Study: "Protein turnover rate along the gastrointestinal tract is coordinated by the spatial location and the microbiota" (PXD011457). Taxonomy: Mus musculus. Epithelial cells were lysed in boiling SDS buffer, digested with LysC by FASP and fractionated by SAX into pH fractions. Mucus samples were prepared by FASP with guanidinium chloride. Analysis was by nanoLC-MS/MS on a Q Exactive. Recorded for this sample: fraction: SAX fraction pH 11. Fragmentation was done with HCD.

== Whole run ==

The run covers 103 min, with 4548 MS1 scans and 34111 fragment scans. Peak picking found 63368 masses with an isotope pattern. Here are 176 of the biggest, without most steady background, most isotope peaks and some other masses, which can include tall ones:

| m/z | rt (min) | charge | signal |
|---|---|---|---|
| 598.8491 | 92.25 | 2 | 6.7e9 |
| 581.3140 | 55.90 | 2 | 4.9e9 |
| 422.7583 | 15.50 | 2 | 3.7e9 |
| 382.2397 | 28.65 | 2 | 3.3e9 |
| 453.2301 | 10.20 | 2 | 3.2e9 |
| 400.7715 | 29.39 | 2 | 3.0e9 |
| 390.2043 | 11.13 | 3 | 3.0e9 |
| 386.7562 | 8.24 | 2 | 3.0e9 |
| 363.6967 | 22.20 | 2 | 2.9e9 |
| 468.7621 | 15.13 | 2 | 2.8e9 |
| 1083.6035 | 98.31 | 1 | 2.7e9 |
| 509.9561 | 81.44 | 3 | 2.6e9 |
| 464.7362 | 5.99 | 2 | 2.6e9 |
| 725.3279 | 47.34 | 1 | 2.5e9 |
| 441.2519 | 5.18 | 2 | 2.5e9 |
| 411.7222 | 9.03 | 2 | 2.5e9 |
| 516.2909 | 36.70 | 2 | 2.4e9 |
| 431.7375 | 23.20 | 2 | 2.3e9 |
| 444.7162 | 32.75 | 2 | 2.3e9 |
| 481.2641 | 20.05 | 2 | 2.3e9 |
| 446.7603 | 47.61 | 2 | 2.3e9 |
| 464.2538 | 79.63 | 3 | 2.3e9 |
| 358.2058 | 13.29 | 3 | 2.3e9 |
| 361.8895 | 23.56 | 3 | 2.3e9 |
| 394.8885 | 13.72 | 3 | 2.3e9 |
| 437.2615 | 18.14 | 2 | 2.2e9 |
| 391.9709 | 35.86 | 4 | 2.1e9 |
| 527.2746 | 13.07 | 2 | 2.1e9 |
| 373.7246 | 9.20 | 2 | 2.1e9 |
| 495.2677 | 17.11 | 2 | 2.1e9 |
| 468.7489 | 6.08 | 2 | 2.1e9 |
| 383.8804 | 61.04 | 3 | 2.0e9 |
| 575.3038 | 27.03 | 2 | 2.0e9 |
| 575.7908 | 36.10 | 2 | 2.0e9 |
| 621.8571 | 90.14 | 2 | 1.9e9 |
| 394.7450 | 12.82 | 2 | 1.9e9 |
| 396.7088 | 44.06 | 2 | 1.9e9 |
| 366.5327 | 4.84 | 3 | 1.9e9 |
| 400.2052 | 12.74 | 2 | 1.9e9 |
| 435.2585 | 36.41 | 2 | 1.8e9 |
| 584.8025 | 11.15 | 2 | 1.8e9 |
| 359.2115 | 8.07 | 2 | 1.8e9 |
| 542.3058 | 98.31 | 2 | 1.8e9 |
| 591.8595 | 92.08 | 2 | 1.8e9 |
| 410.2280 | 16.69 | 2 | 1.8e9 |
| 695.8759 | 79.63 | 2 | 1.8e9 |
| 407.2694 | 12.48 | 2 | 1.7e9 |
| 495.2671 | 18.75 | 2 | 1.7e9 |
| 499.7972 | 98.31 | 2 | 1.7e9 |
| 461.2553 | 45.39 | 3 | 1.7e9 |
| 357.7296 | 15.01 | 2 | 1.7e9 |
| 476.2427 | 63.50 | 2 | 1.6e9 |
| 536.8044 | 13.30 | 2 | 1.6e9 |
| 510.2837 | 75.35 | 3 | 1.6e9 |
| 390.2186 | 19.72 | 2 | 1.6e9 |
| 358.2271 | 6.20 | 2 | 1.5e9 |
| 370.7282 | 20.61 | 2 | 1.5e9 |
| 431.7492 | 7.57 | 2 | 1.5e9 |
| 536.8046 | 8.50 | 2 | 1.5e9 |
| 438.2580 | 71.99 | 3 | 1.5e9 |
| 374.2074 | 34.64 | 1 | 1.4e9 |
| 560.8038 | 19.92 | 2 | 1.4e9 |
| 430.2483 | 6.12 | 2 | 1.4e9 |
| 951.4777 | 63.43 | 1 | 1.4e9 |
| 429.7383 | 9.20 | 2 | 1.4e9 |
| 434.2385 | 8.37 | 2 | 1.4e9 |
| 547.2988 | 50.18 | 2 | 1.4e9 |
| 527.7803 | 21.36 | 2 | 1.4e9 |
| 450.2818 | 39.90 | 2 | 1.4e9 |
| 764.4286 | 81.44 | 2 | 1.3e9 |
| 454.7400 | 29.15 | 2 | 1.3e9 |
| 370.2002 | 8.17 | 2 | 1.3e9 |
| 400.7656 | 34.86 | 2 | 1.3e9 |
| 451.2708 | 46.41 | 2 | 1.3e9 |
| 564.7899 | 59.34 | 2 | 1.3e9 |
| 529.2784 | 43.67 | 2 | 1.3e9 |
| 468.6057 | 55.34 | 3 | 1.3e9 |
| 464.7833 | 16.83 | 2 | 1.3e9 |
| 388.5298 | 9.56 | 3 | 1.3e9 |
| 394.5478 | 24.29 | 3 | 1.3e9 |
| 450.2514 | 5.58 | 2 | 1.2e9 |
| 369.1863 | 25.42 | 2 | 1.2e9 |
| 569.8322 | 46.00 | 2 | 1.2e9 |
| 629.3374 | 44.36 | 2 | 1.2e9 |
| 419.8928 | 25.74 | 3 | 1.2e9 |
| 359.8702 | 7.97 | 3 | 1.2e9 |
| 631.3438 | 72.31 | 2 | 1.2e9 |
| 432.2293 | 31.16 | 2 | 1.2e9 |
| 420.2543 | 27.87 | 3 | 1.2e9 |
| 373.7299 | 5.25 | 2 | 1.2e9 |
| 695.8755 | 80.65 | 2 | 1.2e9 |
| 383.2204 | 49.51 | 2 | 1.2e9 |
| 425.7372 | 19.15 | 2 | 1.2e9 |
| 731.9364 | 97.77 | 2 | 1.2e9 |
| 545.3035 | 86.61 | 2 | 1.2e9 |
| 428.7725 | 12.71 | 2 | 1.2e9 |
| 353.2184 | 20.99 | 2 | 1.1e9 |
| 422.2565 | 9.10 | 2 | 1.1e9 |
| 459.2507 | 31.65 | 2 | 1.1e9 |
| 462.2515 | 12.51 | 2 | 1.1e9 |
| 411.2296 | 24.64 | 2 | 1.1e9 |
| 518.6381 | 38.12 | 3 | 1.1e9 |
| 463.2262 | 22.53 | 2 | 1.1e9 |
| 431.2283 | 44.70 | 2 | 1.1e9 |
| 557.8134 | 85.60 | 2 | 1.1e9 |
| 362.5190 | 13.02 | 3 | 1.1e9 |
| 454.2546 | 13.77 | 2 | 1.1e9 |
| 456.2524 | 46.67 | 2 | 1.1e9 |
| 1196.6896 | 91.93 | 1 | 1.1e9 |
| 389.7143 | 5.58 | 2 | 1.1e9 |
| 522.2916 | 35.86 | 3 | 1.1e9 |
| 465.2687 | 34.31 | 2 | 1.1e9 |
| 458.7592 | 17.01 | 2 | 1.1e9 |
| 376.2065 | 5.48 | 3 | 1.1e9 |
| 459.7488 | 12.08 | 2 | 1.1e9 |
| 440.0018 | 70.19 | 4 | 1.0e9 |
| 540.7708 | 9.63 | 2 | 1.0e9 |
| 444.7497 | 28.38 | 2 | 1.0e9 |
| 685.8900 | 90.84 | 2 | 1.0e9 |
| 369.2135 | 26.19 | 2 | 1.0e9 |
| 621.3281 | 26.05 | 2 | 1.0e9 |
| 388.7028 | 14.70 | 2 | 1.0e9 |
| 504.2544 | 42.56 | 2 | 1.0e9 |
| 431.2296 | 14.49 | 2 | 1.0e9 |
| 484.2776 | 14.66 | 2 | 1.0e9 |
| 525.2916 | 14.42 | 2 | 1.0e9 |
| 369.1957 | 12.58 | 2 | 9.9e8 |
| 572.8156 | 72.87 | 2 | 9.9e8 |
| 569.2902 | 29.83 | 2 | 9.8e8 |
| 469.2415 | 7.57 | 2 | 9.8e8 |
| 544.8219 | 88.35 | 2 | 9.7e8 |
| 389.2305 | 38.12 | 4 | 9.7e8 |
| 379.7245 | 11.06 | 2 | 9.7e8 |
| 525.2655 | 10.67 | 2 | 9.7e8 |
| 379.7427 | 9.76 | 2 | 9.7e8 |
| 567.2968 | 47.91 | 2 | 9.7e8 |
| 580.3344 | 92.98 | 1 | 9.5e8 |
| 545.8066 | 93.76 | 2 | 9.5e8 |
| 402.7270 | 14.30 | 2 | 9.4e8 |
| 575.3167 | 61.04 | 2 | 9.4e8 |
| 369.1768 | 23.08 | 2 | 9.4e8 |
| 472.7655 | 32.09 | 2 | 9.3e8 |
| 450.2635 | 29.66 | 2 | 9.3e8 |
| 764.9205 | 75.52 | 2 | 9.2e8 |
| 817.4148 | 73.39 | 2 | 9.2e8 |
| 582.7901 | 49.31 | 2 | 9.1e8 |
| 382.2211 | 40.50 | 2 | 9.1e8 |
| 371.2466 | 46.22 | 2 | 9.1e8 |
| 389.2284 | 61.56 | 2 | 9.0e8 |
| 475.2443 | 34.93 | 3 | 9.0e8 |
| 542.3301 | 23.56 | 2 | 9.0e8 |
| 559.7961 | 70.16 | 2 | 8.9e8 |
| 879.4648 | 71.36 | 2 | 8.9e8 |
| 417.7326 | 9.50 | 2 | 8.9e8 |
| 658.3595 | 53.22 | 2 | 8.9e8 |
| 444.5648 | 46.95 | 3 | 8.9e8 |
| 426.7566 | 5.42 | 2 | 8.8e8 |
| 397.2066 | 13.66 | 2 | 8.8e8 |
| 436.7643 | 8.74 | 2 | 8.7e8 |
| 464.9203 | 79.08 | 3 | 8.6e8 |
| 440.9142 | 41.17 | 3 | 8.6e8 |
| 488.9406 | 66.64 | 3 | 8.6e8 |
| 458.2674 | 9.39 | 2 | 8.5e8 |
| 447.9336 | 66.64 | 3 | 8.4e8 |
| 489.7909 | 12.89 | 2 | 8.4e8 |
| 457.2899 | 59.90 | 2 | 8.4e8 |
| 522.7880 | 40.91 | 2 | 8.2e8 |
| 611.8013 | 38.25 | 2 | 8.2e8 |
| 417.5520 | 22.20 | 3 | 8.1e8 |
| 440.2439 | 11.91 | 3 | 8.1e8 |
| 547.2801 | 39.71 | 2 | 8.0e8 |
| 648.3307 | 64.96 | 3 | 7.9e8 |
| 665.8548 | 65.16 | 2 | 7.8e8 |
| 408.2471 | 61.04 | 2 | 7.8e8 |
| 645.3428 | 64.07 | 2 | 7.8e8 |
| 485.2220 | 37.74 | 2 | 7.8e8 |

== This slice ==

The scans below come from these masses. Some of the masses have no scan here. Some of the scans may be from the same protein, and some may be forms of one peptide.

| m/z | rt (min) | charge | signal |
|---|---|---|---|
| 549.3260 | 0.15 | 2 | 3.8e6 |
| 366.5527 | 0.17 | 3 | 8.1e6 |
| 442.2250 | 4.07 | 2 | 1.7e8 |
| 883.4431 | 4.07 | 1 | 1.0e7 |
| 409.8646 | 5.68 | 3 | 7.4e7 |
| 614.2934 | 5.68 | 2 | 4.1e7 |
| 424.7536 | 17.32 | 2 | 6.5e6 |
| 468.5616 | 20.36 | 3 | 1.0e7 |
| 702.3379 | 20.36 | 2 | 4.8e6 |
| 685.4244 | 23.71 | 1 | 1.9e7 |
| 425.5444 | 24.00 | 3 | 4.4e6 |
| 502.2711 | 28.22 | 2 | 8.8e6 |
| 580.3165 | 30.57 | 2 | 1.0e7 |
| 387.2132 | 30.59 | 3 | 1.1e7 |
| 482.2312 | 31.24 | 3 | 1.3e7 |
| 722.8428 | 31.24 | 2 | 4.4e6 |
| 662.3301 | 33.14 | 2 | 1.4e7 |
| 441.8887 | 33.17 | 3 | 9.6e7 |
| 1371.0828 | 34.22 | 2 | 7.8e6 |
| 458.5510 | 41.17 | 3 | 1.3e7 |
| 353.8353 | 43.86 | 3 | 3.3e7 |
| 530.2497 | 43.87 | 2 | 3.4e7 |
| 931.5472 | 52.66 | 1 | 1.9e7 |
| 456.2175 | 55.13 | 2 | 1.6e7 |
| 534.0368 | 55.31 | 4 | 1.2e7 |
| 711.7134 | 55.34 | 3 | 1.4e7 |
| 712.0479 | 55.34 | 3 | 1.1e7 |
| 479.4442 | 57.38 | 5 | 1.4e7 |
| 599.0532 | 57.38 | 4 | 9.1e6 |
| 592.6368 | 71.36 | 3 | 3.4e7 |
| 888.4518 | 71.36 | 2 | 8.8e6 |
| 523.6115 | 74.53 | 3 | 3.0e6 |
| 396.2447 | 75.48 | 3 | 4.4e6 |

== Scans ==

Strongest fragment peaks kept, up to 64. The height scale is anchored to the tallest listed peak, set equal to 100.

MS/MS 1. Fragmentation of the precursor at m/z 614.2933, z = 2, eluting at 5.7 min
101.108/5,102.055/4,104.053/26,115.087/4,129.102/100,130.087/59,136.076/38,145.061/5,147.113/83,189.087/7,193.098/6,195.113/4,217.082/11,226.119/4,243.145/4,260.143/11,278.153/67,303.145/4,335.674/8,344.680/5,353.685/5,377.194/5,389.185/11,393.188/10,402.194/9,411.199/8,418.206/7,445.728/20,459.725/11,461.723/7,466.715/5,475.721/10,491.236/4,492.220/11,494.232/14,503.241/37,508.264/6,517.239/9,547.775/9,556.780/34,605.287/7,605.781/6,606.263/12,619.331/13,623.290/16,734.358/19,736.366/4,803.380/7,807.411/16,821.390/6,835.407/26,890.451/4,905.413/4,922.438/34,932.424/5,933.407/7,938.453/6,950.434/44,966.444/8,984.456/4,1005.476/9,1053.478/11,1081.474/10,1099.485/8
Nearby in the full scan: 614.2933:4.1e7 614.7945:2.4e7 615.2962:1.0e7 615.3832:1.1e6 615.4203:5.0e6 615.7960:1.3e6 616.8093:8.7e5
Peptide: DGYRNKSEMK
Confidence: 0.99
Other candidates: none close
Explained peaks:
y1 147.11
y2 278.15
y4 494.23
y6 736.37
y9++ 556.78
b4 492.22
b5 606.26
b6 734.36
b7 821.39
b7++ 411.20
b8 950.43
b8++ 475.72
b9 1081.47
y1-H2O 129.10
y1-NH3 130.09
y2-H2O 260.14
y3-H2O 389.19
y9-H2O++ 547.78
b7-H2O 803.38
b7-H2O++ 402.19
b8-H2O 932.42
b8-NH3 933.41
b8-H2O++ 466.72
a2 145.06
a8 922.44
a9 1053.48
p-H2O++ 605.29
p-NH3++ 605.78
SE-CO internal 189.09
SE internal 217.08
NK internal 243.15
GYR internal 377.19
GYRN internal 491.24
imm. K 101.11
imm. E 102.06
imm. M 104.05
imm. Y 136.08

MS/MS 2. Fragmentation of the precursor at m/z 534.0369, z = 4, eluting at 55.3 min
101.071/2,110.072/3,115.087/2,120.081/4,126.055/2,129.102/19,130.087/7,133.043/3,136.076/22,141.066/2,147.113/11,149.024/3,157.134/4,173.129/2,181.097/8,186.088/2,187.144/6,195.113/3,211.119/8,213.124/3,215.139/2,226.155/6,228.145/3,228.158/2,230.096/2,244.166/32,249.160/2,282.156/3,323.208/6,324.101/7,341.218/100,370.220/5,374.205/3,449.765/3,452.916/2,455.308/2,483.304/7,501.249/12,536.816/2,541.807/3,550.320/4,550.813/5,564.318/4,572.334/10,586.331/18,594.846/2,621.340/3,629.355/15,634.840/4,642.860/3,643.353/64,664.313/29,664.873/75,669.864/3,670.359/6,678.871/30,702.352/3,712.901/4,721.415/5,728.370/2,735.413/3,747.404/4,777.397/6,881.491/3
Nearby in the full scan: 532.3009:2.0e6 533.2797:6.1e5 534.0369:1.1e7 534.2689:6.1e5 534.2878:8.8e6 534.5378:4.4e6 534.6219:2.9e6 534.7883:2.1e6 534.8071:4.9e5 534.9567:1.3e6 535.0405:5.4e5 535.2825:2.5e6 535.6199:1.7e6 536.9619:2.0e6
Peptide: ARAALTSARTTANAIYC(cam)PPK
Confidence: 0.99
Other candidates: none close
Explained peaks:
y1 147.11
y2 244.17
y3 341.22
y4 501.25
y5 664.31
y6 777.40
b2 228.15
b4 370.22
b5 483.30
b9++ 449.77
b11++ 550.81
b12++ 586.33
b13++ 643.35
b14++ 678.87
b14+++ 452.92
b15++ 735.41
y1-H2O 129.10
y1-NH3 130.09
y2-H2O 226.16
y3-H2O 323.21
b2-NH3 211.12
b3-NH3 282.16
b9-NH3 881.49
b11-H2O++ 541.81
b13-NH3++ 634.84
b14-H2O++ 669.86
b14-NH3++ 670.36
a5 455.31
AN internal 186.09
LT-CO internal 187.14
PP internal 195.11
LT internal 215.14
YC(cam) internal 324.10
imm. C(cam) 133.04
imm. Y 136.08

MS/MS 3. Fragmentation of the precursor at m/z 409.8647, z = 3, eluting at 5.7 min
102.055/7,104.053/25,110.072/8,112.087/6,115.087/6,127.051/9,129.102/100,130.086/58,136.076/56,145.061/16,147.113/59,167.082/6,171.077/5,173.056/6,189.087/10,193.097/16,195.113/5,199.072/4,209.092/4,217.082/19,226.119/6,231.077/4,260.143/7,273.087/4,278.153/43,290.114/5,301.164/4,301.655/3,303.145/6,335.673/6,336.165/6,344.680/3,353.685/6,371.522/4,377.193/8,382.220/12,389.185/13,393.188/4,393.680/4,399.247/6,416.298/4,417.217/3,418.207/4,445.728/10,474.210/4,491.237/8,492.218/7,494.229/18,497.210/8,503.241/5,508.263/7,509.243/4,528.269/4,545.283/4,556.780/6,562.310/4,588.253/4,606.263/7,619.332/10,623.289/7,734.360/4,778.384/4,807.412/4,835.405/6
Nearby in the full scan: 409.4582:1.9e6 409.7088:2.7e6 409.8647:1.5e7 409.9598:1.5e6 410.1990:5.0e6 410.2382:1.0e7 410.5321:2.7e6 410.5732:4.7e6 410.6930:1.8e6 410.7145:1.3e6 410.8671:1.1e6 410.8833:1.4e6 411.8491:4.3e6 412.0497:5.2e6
Same neutral mass as scan 1, in a different charge state and at about the same time. Recurring here: scan 1's b4, b5, b6, y1, y2, y4 and y9++.
Peptide: DGYRNKSEMK
Confidence: 0.99
Other candidates: none close
Explained peaks:
y1 147.11
y2 278.15
y4 494.23
y8++ 528.27
y9++ 556.78
y9+++ 371.52
b2 173.06
b4 492.22
b5 606.26
b6 734.36
y1-H2O 129.10
y1-NH3 130.09
y2-H2O 260.14
y3-H2O 389.19
b4-H2O 474.21
b5-H2O 588.25
a2 145.06
SE-CO internal 189.09
SE-H2O internal 199.07
SE internal 217.08
GYR internal 377.19
RNK internal 399.25
GYRN internal 491.24
YRNK internal 562.31
imm. E 102.06
imm. M 104.05
imm. R-NH3 112.09
imm. Y 136.08

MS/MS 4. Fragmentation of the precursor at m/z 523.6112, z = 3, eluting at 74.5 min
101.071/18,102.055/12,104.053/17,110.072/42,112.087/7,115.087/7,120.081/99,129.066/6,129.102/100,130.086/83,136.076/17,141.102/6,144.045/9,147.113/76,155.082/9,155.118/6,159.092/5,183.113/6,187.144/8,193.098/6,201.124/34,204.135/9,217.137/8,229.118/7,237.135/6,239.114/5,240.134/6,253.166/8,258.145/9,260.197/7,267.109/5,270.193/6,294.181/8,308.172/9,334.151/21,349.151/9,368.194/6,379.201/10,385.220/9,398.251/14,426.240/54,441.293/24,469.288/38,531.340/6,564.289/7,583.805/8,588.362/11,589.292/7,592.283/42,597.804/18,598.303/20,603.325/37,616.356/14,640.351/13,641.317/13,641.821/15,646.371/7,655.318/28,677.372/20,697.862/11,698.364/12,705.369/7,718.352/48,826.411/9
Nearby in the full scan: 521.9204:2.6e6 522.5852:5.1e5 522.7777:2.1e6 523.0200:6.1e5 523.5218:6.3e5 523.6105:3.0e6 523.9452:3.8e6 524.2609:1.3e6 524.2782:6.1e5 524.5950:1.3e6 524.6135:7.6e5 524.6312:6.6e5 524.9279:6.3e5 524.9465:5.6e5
Peptide: DIRAFDSRFSNIK
Confidence: 0.99
Other candidates: none close
Explained peaks:
y1 147.11
y2 260.20
y7++ 426.24
b2 229.12
b3 385.22
b5 603.33
b6 718.35
b11++ 655.32
y1-H2O 129.10
y1-NH3 130.09
y10-H2O++ 583.81
b3-NH3 368.19
b10-H2O++ 589.29
a2 201.12
IR internal 270.19
FSN internal 349.15
imm. R-NH3 112.09
imm. F 120.08

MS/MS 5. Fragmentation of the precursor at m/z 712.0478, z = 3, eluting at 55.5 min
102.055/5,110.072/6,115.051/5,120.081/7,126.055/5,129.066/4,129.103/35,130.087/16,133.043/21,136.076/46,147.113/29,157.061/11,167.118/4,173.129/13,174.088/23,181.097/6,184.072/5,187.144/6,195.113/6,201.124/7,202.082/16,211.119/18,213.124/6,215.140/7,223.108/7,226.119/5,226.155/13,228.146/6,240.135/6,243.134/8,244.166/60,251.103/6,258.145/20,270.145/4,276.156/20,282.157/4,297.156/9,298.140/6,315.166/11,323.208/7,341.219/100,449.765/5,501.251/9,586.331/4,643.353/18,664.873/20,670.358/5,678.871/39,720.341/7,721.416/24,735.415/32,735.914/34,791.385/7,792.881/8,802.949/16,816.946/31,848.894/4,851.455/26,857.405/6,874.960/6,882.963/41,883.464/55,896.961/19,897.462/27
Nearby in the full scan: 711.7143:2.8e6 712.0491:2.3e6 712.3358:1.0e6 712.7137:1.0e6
Peptide: ARAALTSARTTANAIYC(cam)PPK via the M+1 peak
Confidence: 0.99
Other candidates: none close
Explained peaks:
y1 147.11
y2 244.17
y3 341.22
y4 501.25
b2 228.15
b9++ 449.77
b12++ 586.33
b13++ 643.35
b14++ 678.87
b15++ 735.42
b16++ 816.95
b17++ 896.96
y1-H2O 129.10
y1-NH3 130.09
y2-H2O 226.16
y3-H2O 323.21
b2-NH3 211.12
b3-NH3 282.16
b14-NH3++ 670.36
PP-CO internal 167.12
LT-CO internal 187.14
PP internal 195.11
LT internal 215.14
imm. C(cam) 133.04
imm. Y 136.08
b15++ isotope 735.91
b17++ isotope 897.46

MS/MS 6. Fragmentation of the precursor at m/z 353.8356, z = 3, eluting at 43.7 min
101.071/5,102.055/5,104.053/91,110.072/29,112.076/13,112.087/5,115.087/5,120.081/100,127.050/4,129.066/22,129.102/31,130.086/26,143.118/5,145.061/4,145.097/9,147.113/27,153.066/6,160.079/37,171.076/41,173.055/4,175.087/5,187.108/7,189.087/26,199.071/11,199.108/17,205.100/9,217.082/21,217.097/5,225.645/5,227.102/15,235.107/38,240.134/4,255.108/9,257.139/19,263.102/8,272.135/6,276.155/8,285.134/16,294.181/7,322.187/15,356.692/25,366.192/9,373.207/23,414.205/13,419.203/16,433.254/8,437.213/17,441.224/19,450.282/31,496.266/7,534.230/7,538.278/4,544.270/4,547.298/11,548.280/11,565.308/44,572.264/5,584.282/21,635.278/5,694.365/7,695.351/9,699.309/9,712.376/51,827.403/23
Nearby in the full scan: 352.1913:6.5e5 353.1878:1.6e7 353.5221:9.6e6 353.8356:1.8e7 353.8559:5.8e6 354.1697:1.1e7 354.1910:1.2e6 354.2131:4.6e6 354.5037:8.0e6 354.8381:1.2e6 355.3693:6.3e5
Peptide: MTDFDRFK
Confidence: 0.99
Other candidates: none close
Explained peaks:
y1 147.11
y2 294.18
y3 450.28
y3++ 225.65
y4 565.31
y5 712.38
y5++ 356.69
y6 827.40
y6++ 414.21
y1-H2O 129.10
y1-NH3 130.09
y3-NH3 433.25
y4-H2O 547.30
y4-NH3 548.28
y5-H2O 694.37
y5-NH3 695.35
a2 205.10
TD-CO internal 189.09
TD-H2O internal 199.07
TD internal 217.08
DF-CO internal 235.11
DF internal 263.10
DR internal 272.14
FDR internal 419.20
DFDR internal 534.23
imm. M 104.05
imm. R-NH3 112.09
imm. F 120.08

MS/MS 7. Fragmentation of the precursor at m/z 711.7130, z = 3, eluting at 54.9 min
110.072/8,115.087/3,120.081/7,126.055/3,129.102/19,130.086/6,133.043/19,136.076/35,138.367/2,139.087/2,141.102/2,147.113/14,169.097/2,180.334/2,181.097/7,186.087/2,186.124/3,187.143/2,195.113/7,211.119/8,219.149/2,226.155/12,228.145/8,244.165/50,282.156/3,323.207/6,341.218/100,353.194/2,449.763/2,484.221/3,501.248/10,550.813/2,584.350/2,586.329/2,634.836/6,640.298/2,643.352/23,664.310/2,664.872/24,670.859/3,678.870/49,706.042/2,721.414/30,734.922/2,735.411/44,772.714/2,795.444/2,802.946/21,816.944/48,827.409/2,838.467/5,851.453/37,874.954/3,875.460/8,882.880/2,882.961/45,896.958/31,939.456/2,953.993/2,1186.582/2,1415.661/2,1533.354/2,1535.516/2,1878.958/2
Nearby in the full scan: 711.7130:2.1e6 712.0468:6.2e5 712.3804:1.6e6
Same neutral mass as scan 2, at another charge and at about the same time. Shared peaks include that scan's b13++, b14++, b15++, y1, y2, y3, y4 and y5.
Peptide: ARAALTSARTTANAIYC(cam)PPK
Confidence: 0.99
Other candidates: none close
Explained peaks:
y1 147.11
y2 244.17
y3 341.22
y4 501.25
y5 664.31
b2 228.15
b6 584.35
b9++ 449.76
b11++ 550.81
b12++ 586.33
b13++ 643.35
b14++ 678.87
b15++ 735.41
b16++ 816.94
b17++ 896.96
y1-H2O 129.10
y1-NH3 130.09
y2-H2O 226.16
y3-H2O 323.21
y4-NH3 484.22
b2-NH3 211.12
b3-NH3 282.16
b4-NH3 353.19
b13-NH3++ 634.84
p-NH3+++ 706.04
AN internal 186.09
PP internal 195.11
imm. C(cam) 133.04
imm. Y 136.08

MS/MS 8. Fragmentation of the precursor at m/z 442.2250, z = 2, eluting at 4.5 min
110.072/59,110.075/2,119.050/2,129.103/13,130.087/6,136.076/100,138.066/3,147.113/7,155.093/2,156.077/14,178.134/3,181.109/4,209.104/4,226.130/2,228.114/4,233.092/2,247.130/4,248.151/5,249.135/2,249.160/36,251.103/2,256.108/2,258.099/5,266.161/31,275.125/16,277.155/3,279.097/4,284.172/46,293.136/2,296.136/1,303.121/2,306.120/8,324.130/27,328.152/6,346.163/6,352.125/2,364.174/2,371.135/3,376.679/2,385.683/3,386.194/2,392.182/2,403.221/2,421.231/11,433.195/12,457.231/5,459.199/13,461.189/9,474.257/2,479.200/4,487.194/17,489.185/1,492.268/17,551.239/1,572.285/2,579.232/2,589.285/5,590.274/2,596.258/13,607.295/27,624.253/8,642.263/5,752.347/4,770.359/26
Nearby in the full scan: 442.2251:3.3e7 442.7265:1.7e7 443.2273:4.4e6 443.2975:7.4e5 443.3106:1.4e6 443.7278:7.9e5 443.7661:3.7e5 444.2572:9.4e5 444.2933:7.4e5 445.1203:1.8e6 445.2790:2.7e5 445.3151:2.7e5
Peptide: IYDAHHK
Confidence: 0.99
Other candidates: none close
Explained peaks:
y1 147.11
y2 284.17
y3 421.23
y4 492.27
y5 607.30
y6 770.36
y6++ 385.68
b2 277.16
b3 392.18
y1-H2O 129.10
y1-NH3 130.09
y2-H2O 266.16
y3-H2O 403.22
y4-H2O 474.26
y5-H2O 589.29
y5-NH3 590.27
y6-H2O 752.35
y6-H2O++ 376.68
a2 249.16
AH-CO internal 181.11
AH internal 209.10
HH-CO internal 247.13
YD-CO internal 251.10
HH internal 275.13
YD internal 279.10
DAH internal 324.13
AHH internal 346.16
DAHH internal 461.19
YDAH internal 487.19
imm. H 110.07
imm. Y 136.08

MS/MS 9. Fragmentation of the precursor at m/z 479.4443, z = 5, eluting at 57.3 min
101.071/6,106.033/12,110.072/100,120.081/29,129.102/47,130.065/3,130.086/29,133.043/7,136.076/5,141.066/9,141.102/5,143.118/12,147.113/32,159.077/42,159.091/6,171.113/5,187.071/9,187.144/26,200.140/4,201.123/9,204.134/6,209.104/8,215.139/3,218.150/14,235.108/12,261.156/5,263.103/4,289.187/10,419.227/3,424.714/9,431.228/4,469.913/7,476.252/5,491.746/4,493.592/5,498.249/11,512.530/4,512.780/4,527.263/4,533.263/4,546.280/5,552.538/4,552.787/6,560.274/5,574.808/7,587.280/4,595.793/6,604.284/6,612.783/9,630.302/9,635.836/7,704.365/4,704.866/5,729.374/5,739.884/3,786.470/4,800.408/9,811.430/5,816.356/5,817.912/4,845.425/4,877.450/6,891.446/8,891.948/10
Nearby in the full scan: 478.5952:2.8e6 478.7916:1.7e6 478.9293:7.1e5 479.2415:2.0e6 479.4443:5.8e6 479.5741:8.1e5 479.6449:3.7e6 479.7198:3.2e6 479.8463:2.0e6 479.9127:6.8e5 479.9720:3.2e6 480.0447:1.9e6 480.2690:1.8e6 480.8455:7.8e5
Peptide: DAC(cam)LREAVAHENNRALFHAAK
Confidence: 0.90
Other candidates: none close
Explained peaks:
y1 147.11
y2 218.15
y3 289.19
y11++ 635.84
y12++ 704.37
y12+++ 469.91
y13++ 739.88
y13+++ 493.59
b2 187.07
y1-H2O 129.10
y1-NH3 130.09
y2-H2O 200.14
y2-NH3 201.12
a2 159.08
AV-CO internal 143.12
AV internal 171.11
AH internal 209.10
imm. H 110.07
imm. F 120.08
imm. C(cam) 133.04
y12++ isotope 704.87

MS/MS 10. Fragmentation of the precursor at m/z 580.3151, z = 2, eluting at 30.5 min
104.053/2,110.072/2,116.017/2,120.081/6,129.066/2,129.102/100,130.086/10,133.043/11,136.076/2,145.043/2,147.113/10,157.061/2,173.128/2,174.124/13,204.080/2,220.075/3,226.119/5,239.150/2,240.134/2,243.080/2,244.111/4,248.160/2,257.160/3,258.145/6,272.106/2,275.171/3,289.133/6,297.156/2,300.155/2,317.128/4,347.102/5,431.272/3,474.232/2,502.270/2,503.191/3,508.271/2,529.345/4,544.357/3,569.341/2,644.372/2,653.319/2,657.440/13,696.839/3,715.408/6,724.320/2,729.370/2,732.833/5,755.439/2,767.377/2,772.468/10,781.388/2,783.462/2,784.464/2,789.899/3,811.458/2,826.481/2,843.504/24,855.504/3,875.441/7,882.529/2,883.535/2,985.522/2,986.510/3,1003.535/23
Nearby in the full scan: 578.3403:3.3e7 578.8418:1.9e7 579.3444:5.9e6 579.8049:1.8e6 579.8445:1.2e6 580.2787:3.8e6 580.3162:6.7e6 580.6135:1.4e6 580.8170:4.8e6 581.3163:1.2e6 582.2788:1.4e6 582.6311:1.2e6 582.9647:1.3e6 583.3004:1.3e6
Peptide: (cam)-VC(cam)ADLIRGAK
Confidence: 0.85
Other candidates: none close
Explained peaks:
y1 147.11
y3 275.17
y4 431.27
y5 544.36
y6 657.44
y7 772.47
y8 843.50
y9 1003.54
y9++ 502.27
b2 317.13
b4 503.19
y1-NH3 130.09
y3-H2O 257.16
y3-NH3 258.15
y7-NH3 755.44
y8-NH3 826.48
y9-H2O 985.52
y9-NH3 986.51
a1 129.10
a2 289.13
GA internal 129.07
ADL internal 300.16
C(cam)AD internal 347.10
imm. C(cam) 133.04

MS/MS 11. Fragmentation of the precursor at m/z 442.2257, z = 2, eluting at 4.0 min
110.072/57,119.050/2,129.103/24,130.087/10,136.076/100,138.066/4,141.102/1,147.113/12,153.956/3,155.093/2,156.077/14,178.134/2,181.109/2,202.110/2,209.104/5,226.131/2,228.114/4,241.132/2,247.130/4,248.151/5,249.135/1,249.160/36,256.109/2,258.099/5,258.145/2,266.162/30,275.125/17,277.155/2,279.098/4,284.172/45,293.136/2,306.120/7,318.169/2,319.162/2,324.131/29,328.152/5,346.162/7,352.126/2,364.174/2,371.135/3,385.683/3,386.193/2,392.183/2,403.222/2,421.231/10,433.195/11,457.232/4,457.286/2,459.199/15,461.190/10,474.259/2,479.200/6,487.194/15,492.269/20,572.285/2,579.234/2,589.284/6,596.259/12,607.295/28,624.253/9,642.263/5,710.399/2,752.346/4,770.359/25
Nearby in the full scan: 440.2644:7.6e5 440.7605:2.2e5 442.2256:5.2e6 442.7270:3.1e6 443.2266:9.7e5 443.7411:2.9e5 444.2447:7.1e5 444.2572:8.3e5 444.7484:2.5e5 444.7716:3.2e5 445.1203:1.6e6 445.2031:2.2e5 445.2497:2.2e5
The same precursor as scan 8. The peaks in common include that scan's b3, y1, y2, y3, y4, y5, y6 and y6++.
Peptide: IYDAHHK
Confidence: 0.99
Other candidates: none close
Explained peaks:
y1 147.11
y2 284.17
y3 421.23
y4 492.27
y5 607.30
y6 770.36
y6++ 385.68
b2 277.16
b3 392.18
y1-H2O 129.10
y1-NH3 130.09
y2-H2O 266.16
y3-H2O 403.22
y4-H2O 474.26
y5-H2O 589.28
y6-H2O 752.35
a2 249.16
AH-CO internal 181.11
AH internal 209.10
HH-CO internal 247.13
HH internal 275.13
YD internal 279.10
DAH internal 324.13
AHH internal 346.16
DAHH internal 461.19
YDAH internal 487.19
imm. H 110.07
imm. Y 136.08

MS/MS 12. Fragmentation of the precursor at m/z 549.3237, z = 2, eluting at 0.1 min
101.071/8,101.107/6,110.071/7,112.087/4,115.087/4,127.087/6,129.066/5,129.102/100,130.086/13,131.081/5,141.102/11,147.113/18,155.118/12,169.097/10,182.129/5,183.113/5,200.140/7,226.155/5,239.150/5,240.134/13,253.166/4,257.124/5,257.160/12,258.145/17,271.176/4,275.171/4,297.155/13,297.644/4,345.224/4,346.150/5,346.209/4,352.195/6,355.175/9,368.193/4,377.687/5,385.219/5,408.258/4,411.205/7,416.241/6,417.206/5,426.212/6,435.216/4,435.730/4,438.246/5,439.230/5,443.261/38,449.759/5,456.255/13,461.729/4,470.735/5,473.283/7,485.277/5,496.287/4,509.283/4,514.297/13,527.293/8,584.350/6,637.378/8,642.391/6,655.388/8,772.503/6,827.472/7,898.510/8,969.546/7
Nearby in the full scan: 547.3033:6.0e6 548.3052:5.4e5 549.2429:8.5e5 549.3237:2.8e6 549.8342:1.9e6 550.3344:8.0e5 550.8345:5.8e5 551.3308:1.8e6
Peptide: KAAGQKAPAQK
Confidence: 0.99
Other candidates: none close
Explained peaks:
y1 147.11
y2 275.17
y3 346.21
y4 443.26
y5 514.30
y6 642.39
y8 827.47
y9 898.51
y9++ 449.76
y10 969.55
y10++ 485.28
b2 200.14
b3 271.18
b5 456.26
b6 584.35
b7 655.39
y1-H2O 129.10
y1-NH3 130.09
y2-H2O 257.16
y2-NH3 258.15
b2-H2O 182.13
b2-NH3 183.11
b3-H2O 253.17
b5-H2O 438.25
b5-NH3 439.23
b7-H2O 637.38
a1 101.11
APA internal 240.13
AGQ internal 257.12
PAQ internal 297.16
APAQ internal 368.19
AGQK internal 385.22
imm. Q 101.07

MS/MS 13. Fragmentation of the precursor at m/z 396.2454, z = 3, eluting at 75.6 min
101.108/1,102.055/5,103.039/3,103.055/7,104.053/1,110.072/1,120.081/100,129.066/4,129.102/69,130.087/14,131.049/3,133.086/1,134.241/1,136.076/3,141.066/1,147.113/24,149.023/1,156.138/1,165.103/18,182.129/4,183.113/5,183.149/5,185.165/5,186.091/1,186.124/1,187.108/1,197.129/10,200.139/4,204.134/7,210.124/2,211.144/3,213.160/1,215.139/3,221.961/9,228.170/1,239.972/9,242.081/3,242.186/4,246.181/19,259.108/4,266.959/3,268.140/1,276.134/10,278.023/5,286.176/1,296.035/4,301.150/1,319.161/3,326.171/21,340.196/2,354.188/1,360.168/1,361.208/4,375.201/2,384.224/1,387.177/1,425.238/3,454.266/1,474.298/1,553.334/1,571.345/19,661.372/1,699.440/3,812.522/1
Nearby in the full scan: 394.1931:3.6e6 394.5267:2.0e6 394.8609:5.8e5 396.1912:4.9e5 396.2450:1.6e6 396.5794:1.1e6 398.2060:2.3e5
Peptide: FQVLKPLDVK
Confidence: 0.99
Other candidates: none close
Explained peaks:
y1 147.11
y2 246.18
y3 361.21
y5 571.35
y5++ 286.18
y6 699.44
y7 812.52
b2 276.13
b3 375.20
y1-H2O 129.10
y1-NH3 130.09
y2-H2O 228.17
y5-H2O 553.33
b2-NH3 259.11
PL-CO internal 183.15
VL-CO internal 185.17
PL internal 211.14
VL internal 213.16
LK internal 242.19
PLD internal 326.17
PLDV internal 425.24
KPLD internal 454.27
imm. K 101.11
imm. F 120.08

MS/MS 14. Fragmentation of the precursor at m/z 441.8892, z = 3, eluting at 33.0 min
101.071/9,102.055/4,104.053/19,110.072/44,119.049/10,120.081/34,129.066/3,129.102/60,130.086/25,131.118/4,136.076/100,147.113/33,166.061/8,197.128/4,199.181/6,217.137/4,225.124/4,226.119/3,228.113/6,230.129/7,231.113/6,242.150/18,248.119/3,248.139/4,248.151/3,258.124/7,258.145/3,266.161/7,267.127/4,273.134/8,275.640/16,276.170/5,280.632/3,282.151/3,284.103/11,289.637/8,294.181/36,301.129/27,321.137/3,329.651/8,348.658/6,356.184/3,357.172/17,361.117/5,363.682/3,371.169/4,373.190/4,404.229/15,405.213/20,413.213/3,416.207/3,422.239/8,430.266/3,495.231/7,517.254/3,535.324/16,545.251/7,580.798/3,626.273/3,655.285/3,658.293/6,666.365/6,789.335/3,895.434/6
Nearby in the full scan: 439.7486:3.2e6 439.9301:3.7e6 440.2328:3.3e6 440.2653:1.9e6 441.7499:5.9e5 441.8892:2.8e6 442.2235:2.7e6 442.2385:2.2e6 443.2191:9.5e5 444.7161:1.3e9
Peptide: YHKNDMLQFK
Confidence: 0.99
Other candidates: none close
Explained peaks:
y1 147.11
y2 294.18
y3 422.24
y4 535.32
y5 666.37
y7 895.43
y9++ 580.80
b2 301.13
b5 658.29
b5++ 329.65
b6 789.34
y1-H2O 129.10
y1-NH3 130.09
y2-H2O 276.17
y3-H2O 404.23
y3-NH3 405.21
b5-NH3++ 321.14
a2 273.13
LQ internal 242.15
HK internal 266.16
NDM internal 361.12
MLQ internal 373.19
HKND internal 495.23
imm. Q 101.07
imm. M 104.05
imm. H 110.07
imm. F 120.08
imm. Y 136.08

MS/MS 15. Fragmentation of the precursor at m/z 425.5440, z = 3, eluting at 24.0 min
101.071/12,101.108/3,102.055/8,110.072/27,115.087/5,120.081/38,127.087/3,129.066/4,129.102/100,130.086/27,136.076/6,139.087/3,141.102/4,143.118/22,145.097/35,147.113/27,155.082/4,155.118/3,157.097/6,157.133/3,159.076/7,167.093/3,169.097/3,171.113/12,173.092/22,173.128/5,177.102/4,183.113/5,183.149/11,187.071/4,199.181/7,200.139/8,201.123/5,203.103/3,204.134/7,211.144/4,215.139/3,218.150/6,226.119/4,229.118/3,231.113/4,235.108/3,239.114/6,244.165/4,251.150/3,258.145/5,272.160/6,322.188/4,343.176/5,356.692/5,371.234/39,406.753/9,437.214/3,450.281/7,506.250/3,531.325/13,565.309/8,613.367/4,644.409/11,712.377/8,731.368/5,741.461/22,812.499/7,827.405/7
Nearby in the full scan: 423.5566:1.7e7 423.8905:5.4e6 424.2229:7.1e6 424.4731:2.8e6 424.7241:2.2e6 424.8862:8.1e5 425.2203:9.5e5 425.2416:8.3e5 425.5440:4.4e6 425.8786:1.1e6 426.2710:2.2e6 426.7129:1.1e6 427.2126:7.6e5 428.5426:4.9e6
Relative to scan 6, the neutral mass is about 215.13 Da heavier. Recurring here: that scan's y1, y3, y4, y5, y5++ and y6.
Peptide: AKM(ox)TDFDRFK
Confidence: 0.99
Other candidates: none close
Explained peaks:
y1 147.11
y3 450.28
y4 565.31
y5 712.38
y5++ 356.69
y6 827.41
b2 200.14
y1-H2O 129.10
y1-NH3 130.09
b2-NH3 183.11
imm. K 101.11
imm. F 120.08

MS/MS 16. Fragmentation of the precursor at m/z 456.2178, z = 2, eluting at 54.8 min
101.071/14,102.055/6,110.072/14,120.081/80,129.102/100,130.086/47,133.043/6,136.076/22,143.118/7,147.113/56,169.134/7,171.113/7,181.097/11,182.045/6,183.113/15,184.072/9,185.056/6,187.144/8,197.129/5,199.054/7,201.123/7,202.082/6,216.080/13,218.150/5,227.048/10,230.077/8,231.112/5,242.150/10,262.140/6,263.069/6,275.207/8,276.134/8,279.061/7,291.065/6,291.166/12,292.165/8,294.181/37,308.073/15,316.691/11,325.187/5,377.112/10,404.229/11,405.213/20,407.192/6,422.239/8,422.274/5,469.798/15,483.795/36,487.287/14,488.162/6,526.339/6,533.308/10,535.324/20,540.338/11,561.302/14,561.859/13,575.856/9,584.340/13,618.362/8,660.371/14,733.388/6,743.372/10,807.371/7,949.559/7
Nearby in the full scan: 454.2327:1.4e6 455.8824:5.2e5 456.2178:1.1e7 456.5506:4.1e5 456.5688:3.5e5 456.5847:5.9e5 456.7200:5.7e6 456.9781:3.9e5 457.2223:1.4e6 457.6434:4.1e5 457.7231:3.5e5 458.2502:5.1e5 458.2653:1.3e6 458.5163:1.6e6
Compared with scan 14, the neutral mass is about 412.22 Da lighter. Recurring here: scan 14's y1, y2, y3 and y4. Shifted by that mass: that scan's b6 to 377.11 (b3 here).
Peptide: NDM(ox)LQFK
Confidence: 0.99
Other candidates: none close
Explained peaks:
y1 147.11
y2 294.18
y3 422.24
y4 535.32
b2 230.08
b3 377.11
y1-H2O 129.10
y1-NH3 130.09
y3-H2O 404.23
y3-NH3 405.21
y5-CH4SO 618.36
y6-CH4SO 733.39
a2 202.08
imm. Q 101.07
imm. F 120.08

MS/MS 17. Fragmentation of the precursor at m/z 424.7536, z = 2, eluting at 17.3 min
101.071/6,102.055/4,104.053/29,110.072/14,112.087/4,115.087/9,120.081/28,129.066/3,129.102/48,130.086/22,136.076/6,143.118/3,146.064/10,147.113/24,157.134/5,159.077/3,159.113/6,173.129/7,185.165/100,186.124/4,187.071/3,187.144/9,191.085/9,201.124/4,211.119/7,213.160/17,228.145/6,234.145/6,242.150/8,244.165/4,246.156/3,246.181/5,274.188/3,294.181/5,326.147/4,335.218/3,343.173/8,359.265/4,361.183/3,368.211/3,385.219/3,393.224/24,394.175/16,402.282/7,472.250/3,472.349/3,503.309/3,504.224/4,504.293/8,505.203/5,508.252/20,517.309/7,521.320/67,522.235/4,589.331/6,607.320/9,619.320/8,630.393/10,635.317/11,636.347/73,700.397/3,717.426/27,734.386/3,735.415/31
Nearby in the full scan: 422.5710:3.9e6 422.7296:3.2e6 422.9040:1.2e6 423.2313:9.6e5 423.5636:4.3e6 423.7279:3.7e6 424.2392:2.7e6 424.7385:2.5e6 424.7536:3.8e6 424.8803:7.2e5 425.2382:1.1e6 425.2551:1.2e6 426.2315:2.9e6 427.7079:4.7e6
Peptide: IVDARFK
Confidence: 0.99
Other candidates: none close
Explained peaks:
y1 147.11
y2 294.18
y4 521.32
y5 636.35
y6 735.42
y6++ 368.21
b2 213.16
y1-H2O 129.10
y1-NH3 130.09
y4-H2O 503.31
y4-NH3 504.29
y5-NH3 619.32
a2 185.17
DA-CO internal 159.08
DA internal 187.07
AR internal 228.15
DAR internal 343.17
imm. R-NH3 112.09
imm. F 120.08
Likely co-fragmented peptide: IVIQC(cam)SK [z=2] - y2 234.15, y3 394.18, y4 522.24, y5 635.32, y6 734.39

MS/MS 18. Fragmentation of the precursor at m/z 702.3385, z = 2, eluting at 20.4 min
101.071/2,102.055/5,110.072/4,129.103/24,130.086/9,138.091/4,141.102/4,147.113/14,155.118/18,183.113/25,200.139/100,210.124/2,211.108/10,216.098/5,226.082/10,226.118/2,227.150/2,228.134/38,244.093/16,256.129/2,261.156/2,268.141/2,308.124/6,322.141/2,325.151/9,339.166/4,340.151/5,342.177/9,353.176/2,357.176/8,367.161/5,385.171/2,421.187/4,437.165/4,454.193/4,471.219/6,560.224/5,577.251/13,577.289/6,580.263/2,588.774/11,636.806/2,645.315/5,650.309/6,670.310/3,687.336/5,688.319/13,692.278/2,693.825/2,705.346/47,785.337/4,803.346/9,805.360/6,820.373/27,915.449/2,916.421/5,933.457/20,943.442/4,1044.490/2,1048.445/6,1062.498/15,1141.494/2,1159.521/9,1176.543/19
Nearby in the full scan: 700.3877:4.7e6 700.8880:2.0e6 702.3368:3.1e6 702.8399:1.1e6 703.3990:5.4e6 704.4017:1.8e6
Peptide: NLNELDQRC(cam)NK
Confidence: 0.99
Other candidates: none close
Explained peaks:
y1 147.11
y2 261.16
y3 421.19
y4 577.29
y5 705.35
y5++ 353.18
y6 820.37
y7 933.46
y8 1062.50
y9 1176.54
y9++ 588.77
y10++ 645.32
b2 228.13
b3 342.18
b4 471.22
y1-H2O 129.10
y1-NH3 130.09
y5-NH3 688.32
y6-NH3 803.35
y7-H2O 915.45
y8-H2O 1044.49
y9-NH3 1159.52
y9-NH3++ 580.26
y10-NH3++ 636.81
b2-H2O 210.12
b2-NH3 211.11
b3-NH3 325.15
b4-NH3 454.19
a2 200.14
p-NH3++ 693.83
NE-CO internal 216.10
NE-H2O internal 226.08
NE internal 244.09
LNE-H2O internal 339.17
LNE internal 357.18
DQRC(cam) internal 560.22
imm. Q 101.07
imm. E 102.06

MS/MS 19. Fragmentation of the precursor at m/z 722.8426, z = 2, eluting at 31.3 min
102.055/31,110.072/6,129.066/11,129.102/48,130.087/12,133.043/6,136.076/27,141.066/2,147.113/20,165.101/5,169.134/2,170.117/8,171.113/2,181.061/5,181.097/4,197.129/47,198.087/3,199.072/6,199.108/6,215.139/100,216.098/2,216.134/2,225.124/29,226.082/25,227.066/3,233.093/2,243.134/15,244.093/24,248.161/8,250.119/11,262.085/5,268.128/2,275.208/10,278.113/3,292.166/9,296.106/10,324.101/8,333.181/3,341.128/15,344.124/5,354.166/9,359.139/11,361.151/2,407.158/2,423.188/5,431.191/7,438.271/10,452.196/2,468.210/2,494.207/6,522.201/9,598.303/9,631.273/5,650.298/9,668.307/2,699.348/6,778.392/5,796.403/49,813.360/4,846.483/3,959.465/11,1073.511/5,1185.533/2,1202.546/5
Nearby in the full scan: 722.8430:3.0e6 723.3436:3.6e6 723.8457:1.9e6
Peptide: EIENYPTC(cam)YKK
Confidence: 0.99
Other candidates: none close
Explained peaks:
y1 147.11
y2 275.21
y3 438.27
y4 598.30
y5 699.35
y6 796.40
y7 959.47
y8 1073.51
y9 1202.55
b2 243.13
y1-H2O 129.10
y1-NH3 130.09
y6-H2O 778.39
y9-NH3 1185.53
b2-H2O 225.12
b3-H2O 354.17
b4-H2O 468.21
b5-H2O 631.27
a1 102.06
a2 215.14
PT-CO internal 171.11
PT-H2O internal 181.10
PT internal 199.11
EN-CO internal 216.10
EN-H2O internal 226.08
EN internal 244.09
NY-CO internal 250.12
TC(cam) internal 262.09
NY internal 278.11
YK internal 292.17
C(cam)Y-CO internal 296.11
C(cam)Y internal 324.10
PTC(cam)-H2O internal 341.13
PTC(cam) internal 359.14
ENY internal 407.16
C(cam)YK internal 452.20
YPTC(cam) internal 522.20
PTC(cam)YK internal 650.30
imm. C(cam) 133.04
imm. Y 136.08

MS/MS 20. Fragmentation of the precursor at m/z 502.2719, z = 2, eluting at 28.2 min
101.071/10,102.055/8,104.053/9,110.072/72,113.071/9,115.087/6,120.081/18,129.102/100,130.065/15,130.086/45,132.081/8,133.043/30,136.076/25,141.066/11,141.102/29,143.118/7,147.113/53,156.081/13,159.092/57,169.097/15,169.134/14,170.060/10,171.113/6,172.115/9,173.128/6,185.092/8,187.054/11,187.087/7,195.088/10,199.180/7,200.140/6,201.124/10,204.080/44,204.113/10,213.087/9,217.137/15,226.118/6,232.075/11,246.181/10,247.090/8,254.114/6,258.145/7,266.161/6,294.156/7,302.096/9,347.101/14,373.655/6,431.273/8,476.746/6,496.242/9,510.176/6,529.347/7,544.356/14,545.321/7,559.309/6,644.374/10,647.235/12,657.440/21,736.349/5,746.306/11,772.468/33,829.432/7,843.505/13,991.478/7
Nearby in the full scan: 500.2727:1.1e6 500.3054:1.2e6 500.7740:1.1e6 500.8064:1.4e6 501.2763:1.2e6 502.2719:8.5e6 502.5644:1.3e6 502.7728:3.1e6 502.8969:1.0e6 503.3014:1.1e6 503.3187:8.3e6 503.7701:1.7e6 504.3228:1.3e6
Against scan 10, this peptide measures about 156.09 Da lighter. Recurring here: scan 10's y1, y4, y5, y6, y7 and y8. Moved by the same mass: that scan's b4 to 347.10 (b3 here).
Peptide: C(cam)ADLIRGAK
Confidence: 0.99
Other candidates: none close
Explained peaks:
y1 147.11
y4 431.27
y5 544.36
y6 657.44
y7 772.47
y8 843.51
b2 232.08
b3 347.10
y1-H2O 129.10
y1-NH3 130.09
y2-H2O 200.14
y2-NH3 201.12
y3-NH3 258.15
a1 133.04
a2 204.08

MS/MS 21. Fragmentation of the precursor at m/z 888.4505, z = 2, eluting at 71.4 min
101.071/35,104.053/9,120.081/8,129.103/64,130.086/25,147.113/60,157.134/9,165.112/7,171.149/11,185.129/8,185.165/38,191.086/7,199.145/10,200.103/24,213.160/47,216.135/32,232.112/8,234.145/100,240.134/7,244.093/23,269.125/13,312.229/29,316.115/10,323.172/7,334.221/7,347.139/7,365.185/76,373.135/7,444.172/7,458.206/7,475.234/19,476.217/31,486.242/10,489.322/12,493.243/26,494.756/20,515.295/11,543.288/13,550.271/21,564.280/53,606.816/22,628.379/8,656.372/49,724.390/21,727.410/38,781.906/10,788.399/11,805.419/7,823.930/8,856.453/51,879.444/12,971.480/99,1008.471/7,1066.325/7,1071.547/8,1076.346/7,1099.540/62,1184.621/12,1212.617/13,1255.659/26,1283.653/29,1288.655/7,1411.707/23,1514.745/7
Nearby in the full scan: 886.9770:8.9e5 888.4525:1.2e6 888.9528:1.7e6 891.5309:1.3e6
Peptide: ERGTVLAEDQLAQMSK
Confidence: 0.99
Other candidates: none close
Explained peaks:
y1 147.11
y2 234.15
y3 365.19
y4 493.24
y5 564.28
y7 805.42
y15++ 823.93
b5 543.29
b6 656.37
b7 727.41
b8 856.45
b9 971.48
b9++ 486.24
b10 1099.54
b10++ 550.27
b11 1212.62
b11++ 606.82
b12 1283.65
b13 1411.71
y1-H2O 129.10
y1-NH3 130.09
y2-H2O 216.14
y4-H2O 475.23
y4-NH3 476.22
y7-NH3 788.40
b2-NH3 269.13
a5 515.30
a6 628.38
a10 1071.55
a11 1184.62
a12 1255.66
p-H2O++ 879.44
LA-CO internal 157.13
LA internal 185.13
VL-CO internal 185.17
AQ internal 200.10
VL internal 213.16
DQ internal 244.09
AED internal 316.12
QMS internal 347.14
EDQ internal 373.14
AEDQ internal 444.17
imm. Q 101.07
imm. M 104.05

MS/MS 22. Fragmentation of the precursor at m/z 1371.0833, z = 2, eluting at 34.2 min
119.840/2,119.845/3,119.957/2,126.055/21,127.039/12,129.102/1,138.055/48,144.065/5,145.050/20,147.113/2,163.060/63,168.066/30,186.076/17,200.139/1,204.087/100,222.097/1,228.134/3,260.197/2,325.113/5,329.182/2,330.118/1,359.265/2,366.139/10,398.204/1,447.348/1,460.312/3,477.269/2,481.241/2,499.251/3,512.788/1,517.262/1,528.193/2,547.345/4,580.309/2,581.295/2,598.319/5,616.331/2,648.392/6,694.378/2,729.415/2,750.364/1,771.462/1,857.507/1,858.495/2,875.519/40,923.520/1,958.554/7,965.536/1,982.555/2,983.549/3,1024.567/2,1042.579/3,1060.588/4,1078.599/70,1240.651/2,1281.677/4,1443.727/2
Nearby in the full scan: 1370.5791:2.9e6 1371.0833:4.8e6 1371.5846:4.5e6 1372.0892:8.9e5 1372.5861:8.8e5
Peptide: N(HexNAc2Hex9)LTSTVLK via the M+1 peak
Confidence: 0.90
Other candidates: none close
Explained peaks:
y1 147.11
y2 260.20
y3 359.27
y4 460.31
y5 547.35
y6 648.39
b2 228.13
b3 329.18
b5 517.26
b6 616.33
b7 729.42
y1-H2O 129.10
b4-H2O 398.20
b5-H2O 499.25
b6-H2O 598.32
a2 200.14
HexNAc fragment 138.06
HexNAc fragment 144.07
HexNAc-2H2O 168.07
HexNAc-H2O 186.08
HexNAc 204.09
HexHexNAc 366.14
Hex2HexNAc 528.19
Y0 875.52
Y1 1078.60
Y2 1281.68
Y3 1443.73

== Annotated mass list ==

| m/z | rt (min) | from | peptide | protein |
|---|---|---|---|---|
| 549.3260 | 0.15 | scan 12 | KAAGQKAPAQK | Rpl14 |
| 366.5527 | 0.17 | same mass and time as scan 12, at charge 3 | KAAGQKAPAQK | Rpl14 |
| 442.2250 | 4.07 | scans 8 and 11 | IYDAHHK | Sis |
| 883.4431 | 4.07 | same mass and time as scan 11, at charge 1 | IYDAHHK | Sis |
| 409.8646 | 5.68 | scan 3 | DGYRNKSEMK | Sis |
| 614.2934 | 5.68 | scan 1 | DGYRNKSEMK | Sis |
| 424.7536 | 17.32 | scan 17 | IVDARFK | Iscu |
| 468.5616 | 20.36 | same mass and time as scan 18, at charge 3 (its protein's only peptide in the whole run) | NLNELDQRC(cam)NK | Rdh16f2 (rests on one peptide) |
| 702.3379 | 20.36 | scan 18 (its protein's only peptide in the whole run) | NLNELDQRC(cam)NK | Rdh16f2 (rests on one peptide) |
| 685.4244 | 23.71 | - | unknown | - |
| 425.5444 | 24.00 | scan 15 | AKM(ox)TDFDRFK | Rpl14 |
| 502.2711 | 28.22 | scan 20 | C(cam)ADLIRGAK | Rps20 |
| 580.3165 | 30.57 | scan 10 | (cam)-VC(cam)ADLIRGAK | Rps20 |
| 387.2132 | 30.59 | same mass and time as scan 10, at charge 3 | (cam)-VC(cam)ADLIRGAK | Rps20 |
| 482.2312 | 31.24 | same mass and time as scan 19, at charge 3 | EIENYPTC(cam)YKK | Napg |
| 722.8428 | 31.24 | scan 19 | EIENYPTC(cam)YKK | Napg |
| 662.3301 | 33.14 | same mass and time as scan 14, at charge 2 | YHKNDMLQFK | Sis |
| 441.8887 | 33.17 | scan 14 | YHKNDMLQFK | Sis |
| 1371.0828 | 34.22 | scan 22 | N(HexNAc2Hex9)LTSTVLK via the M+1 peak | Sis |
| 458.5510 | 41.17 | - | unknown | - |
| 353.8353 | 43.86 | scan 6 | MTDFDRFK | Rpl14 |
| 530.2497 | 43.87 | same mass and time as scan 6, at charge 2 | MTDFDRFK | Rpl14 |
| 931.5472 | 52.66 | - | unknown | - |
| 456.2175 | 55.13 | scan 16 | NDM(ox)LQFK | Sis |
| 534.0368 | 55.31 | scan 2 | ARAALTSARTTANAIYC(cam)PPK | Psmd11 |
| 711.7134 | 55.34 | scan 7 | ARAALTSARTTANAIYC(cam)PPK | Psmd11 |
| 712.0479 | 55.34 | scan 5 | ARAALTSARTTANAIYC(cam)PPK via the M+1 peak | Psmd11 |
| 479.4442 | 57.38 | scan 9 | DAC(cam)LREAVAHENNRALFHAAK | Napg |
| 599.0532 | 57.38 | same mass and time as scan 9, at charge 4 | DAC(cam)LREAVAHENNRALFHAAK | Napg |
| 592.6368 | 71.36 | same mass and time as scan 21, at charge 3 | ERGTVLAEDQLAQMSK | Snf8 |
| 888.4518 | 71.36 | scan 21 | ERGTVLAEDQLAQMSK | Snf8 |
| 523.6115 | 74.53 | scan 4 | DIRAFDSRFSNIK | Xrn1 |
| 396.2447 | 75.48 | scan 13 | FQVLKPLDVK | Trappc13 |

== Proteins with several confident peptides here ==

- Scans 1, 3, 8, 11, 14, 16 and 22: 5 peptides of Sucrase-isomaltase, intestinal (Sis, F8VQM5). These scans cover residues 1015-1031 and 1742-1759 of its 1818 residues.
- Scans 6, 12 and 15: 3 peptides of Large ribosomal subunit protein eL14 (Rpl14, Q9CR57). These scans cover residues 102-111 and 174-184 of its 217 residues.
- Scans 9 and 19: 2 peptides of Gamma-soluble NSF attachment protein (Napg, Q9CWZ7). These scans cover residues 56-76 and 186-196 of its 312 residues.
- Scans 10 and 20: 2 peptides of Small ribosomal subunit protein uS10 (Rps20, P60867). These scans cover residues 35-44 of its 119 residues.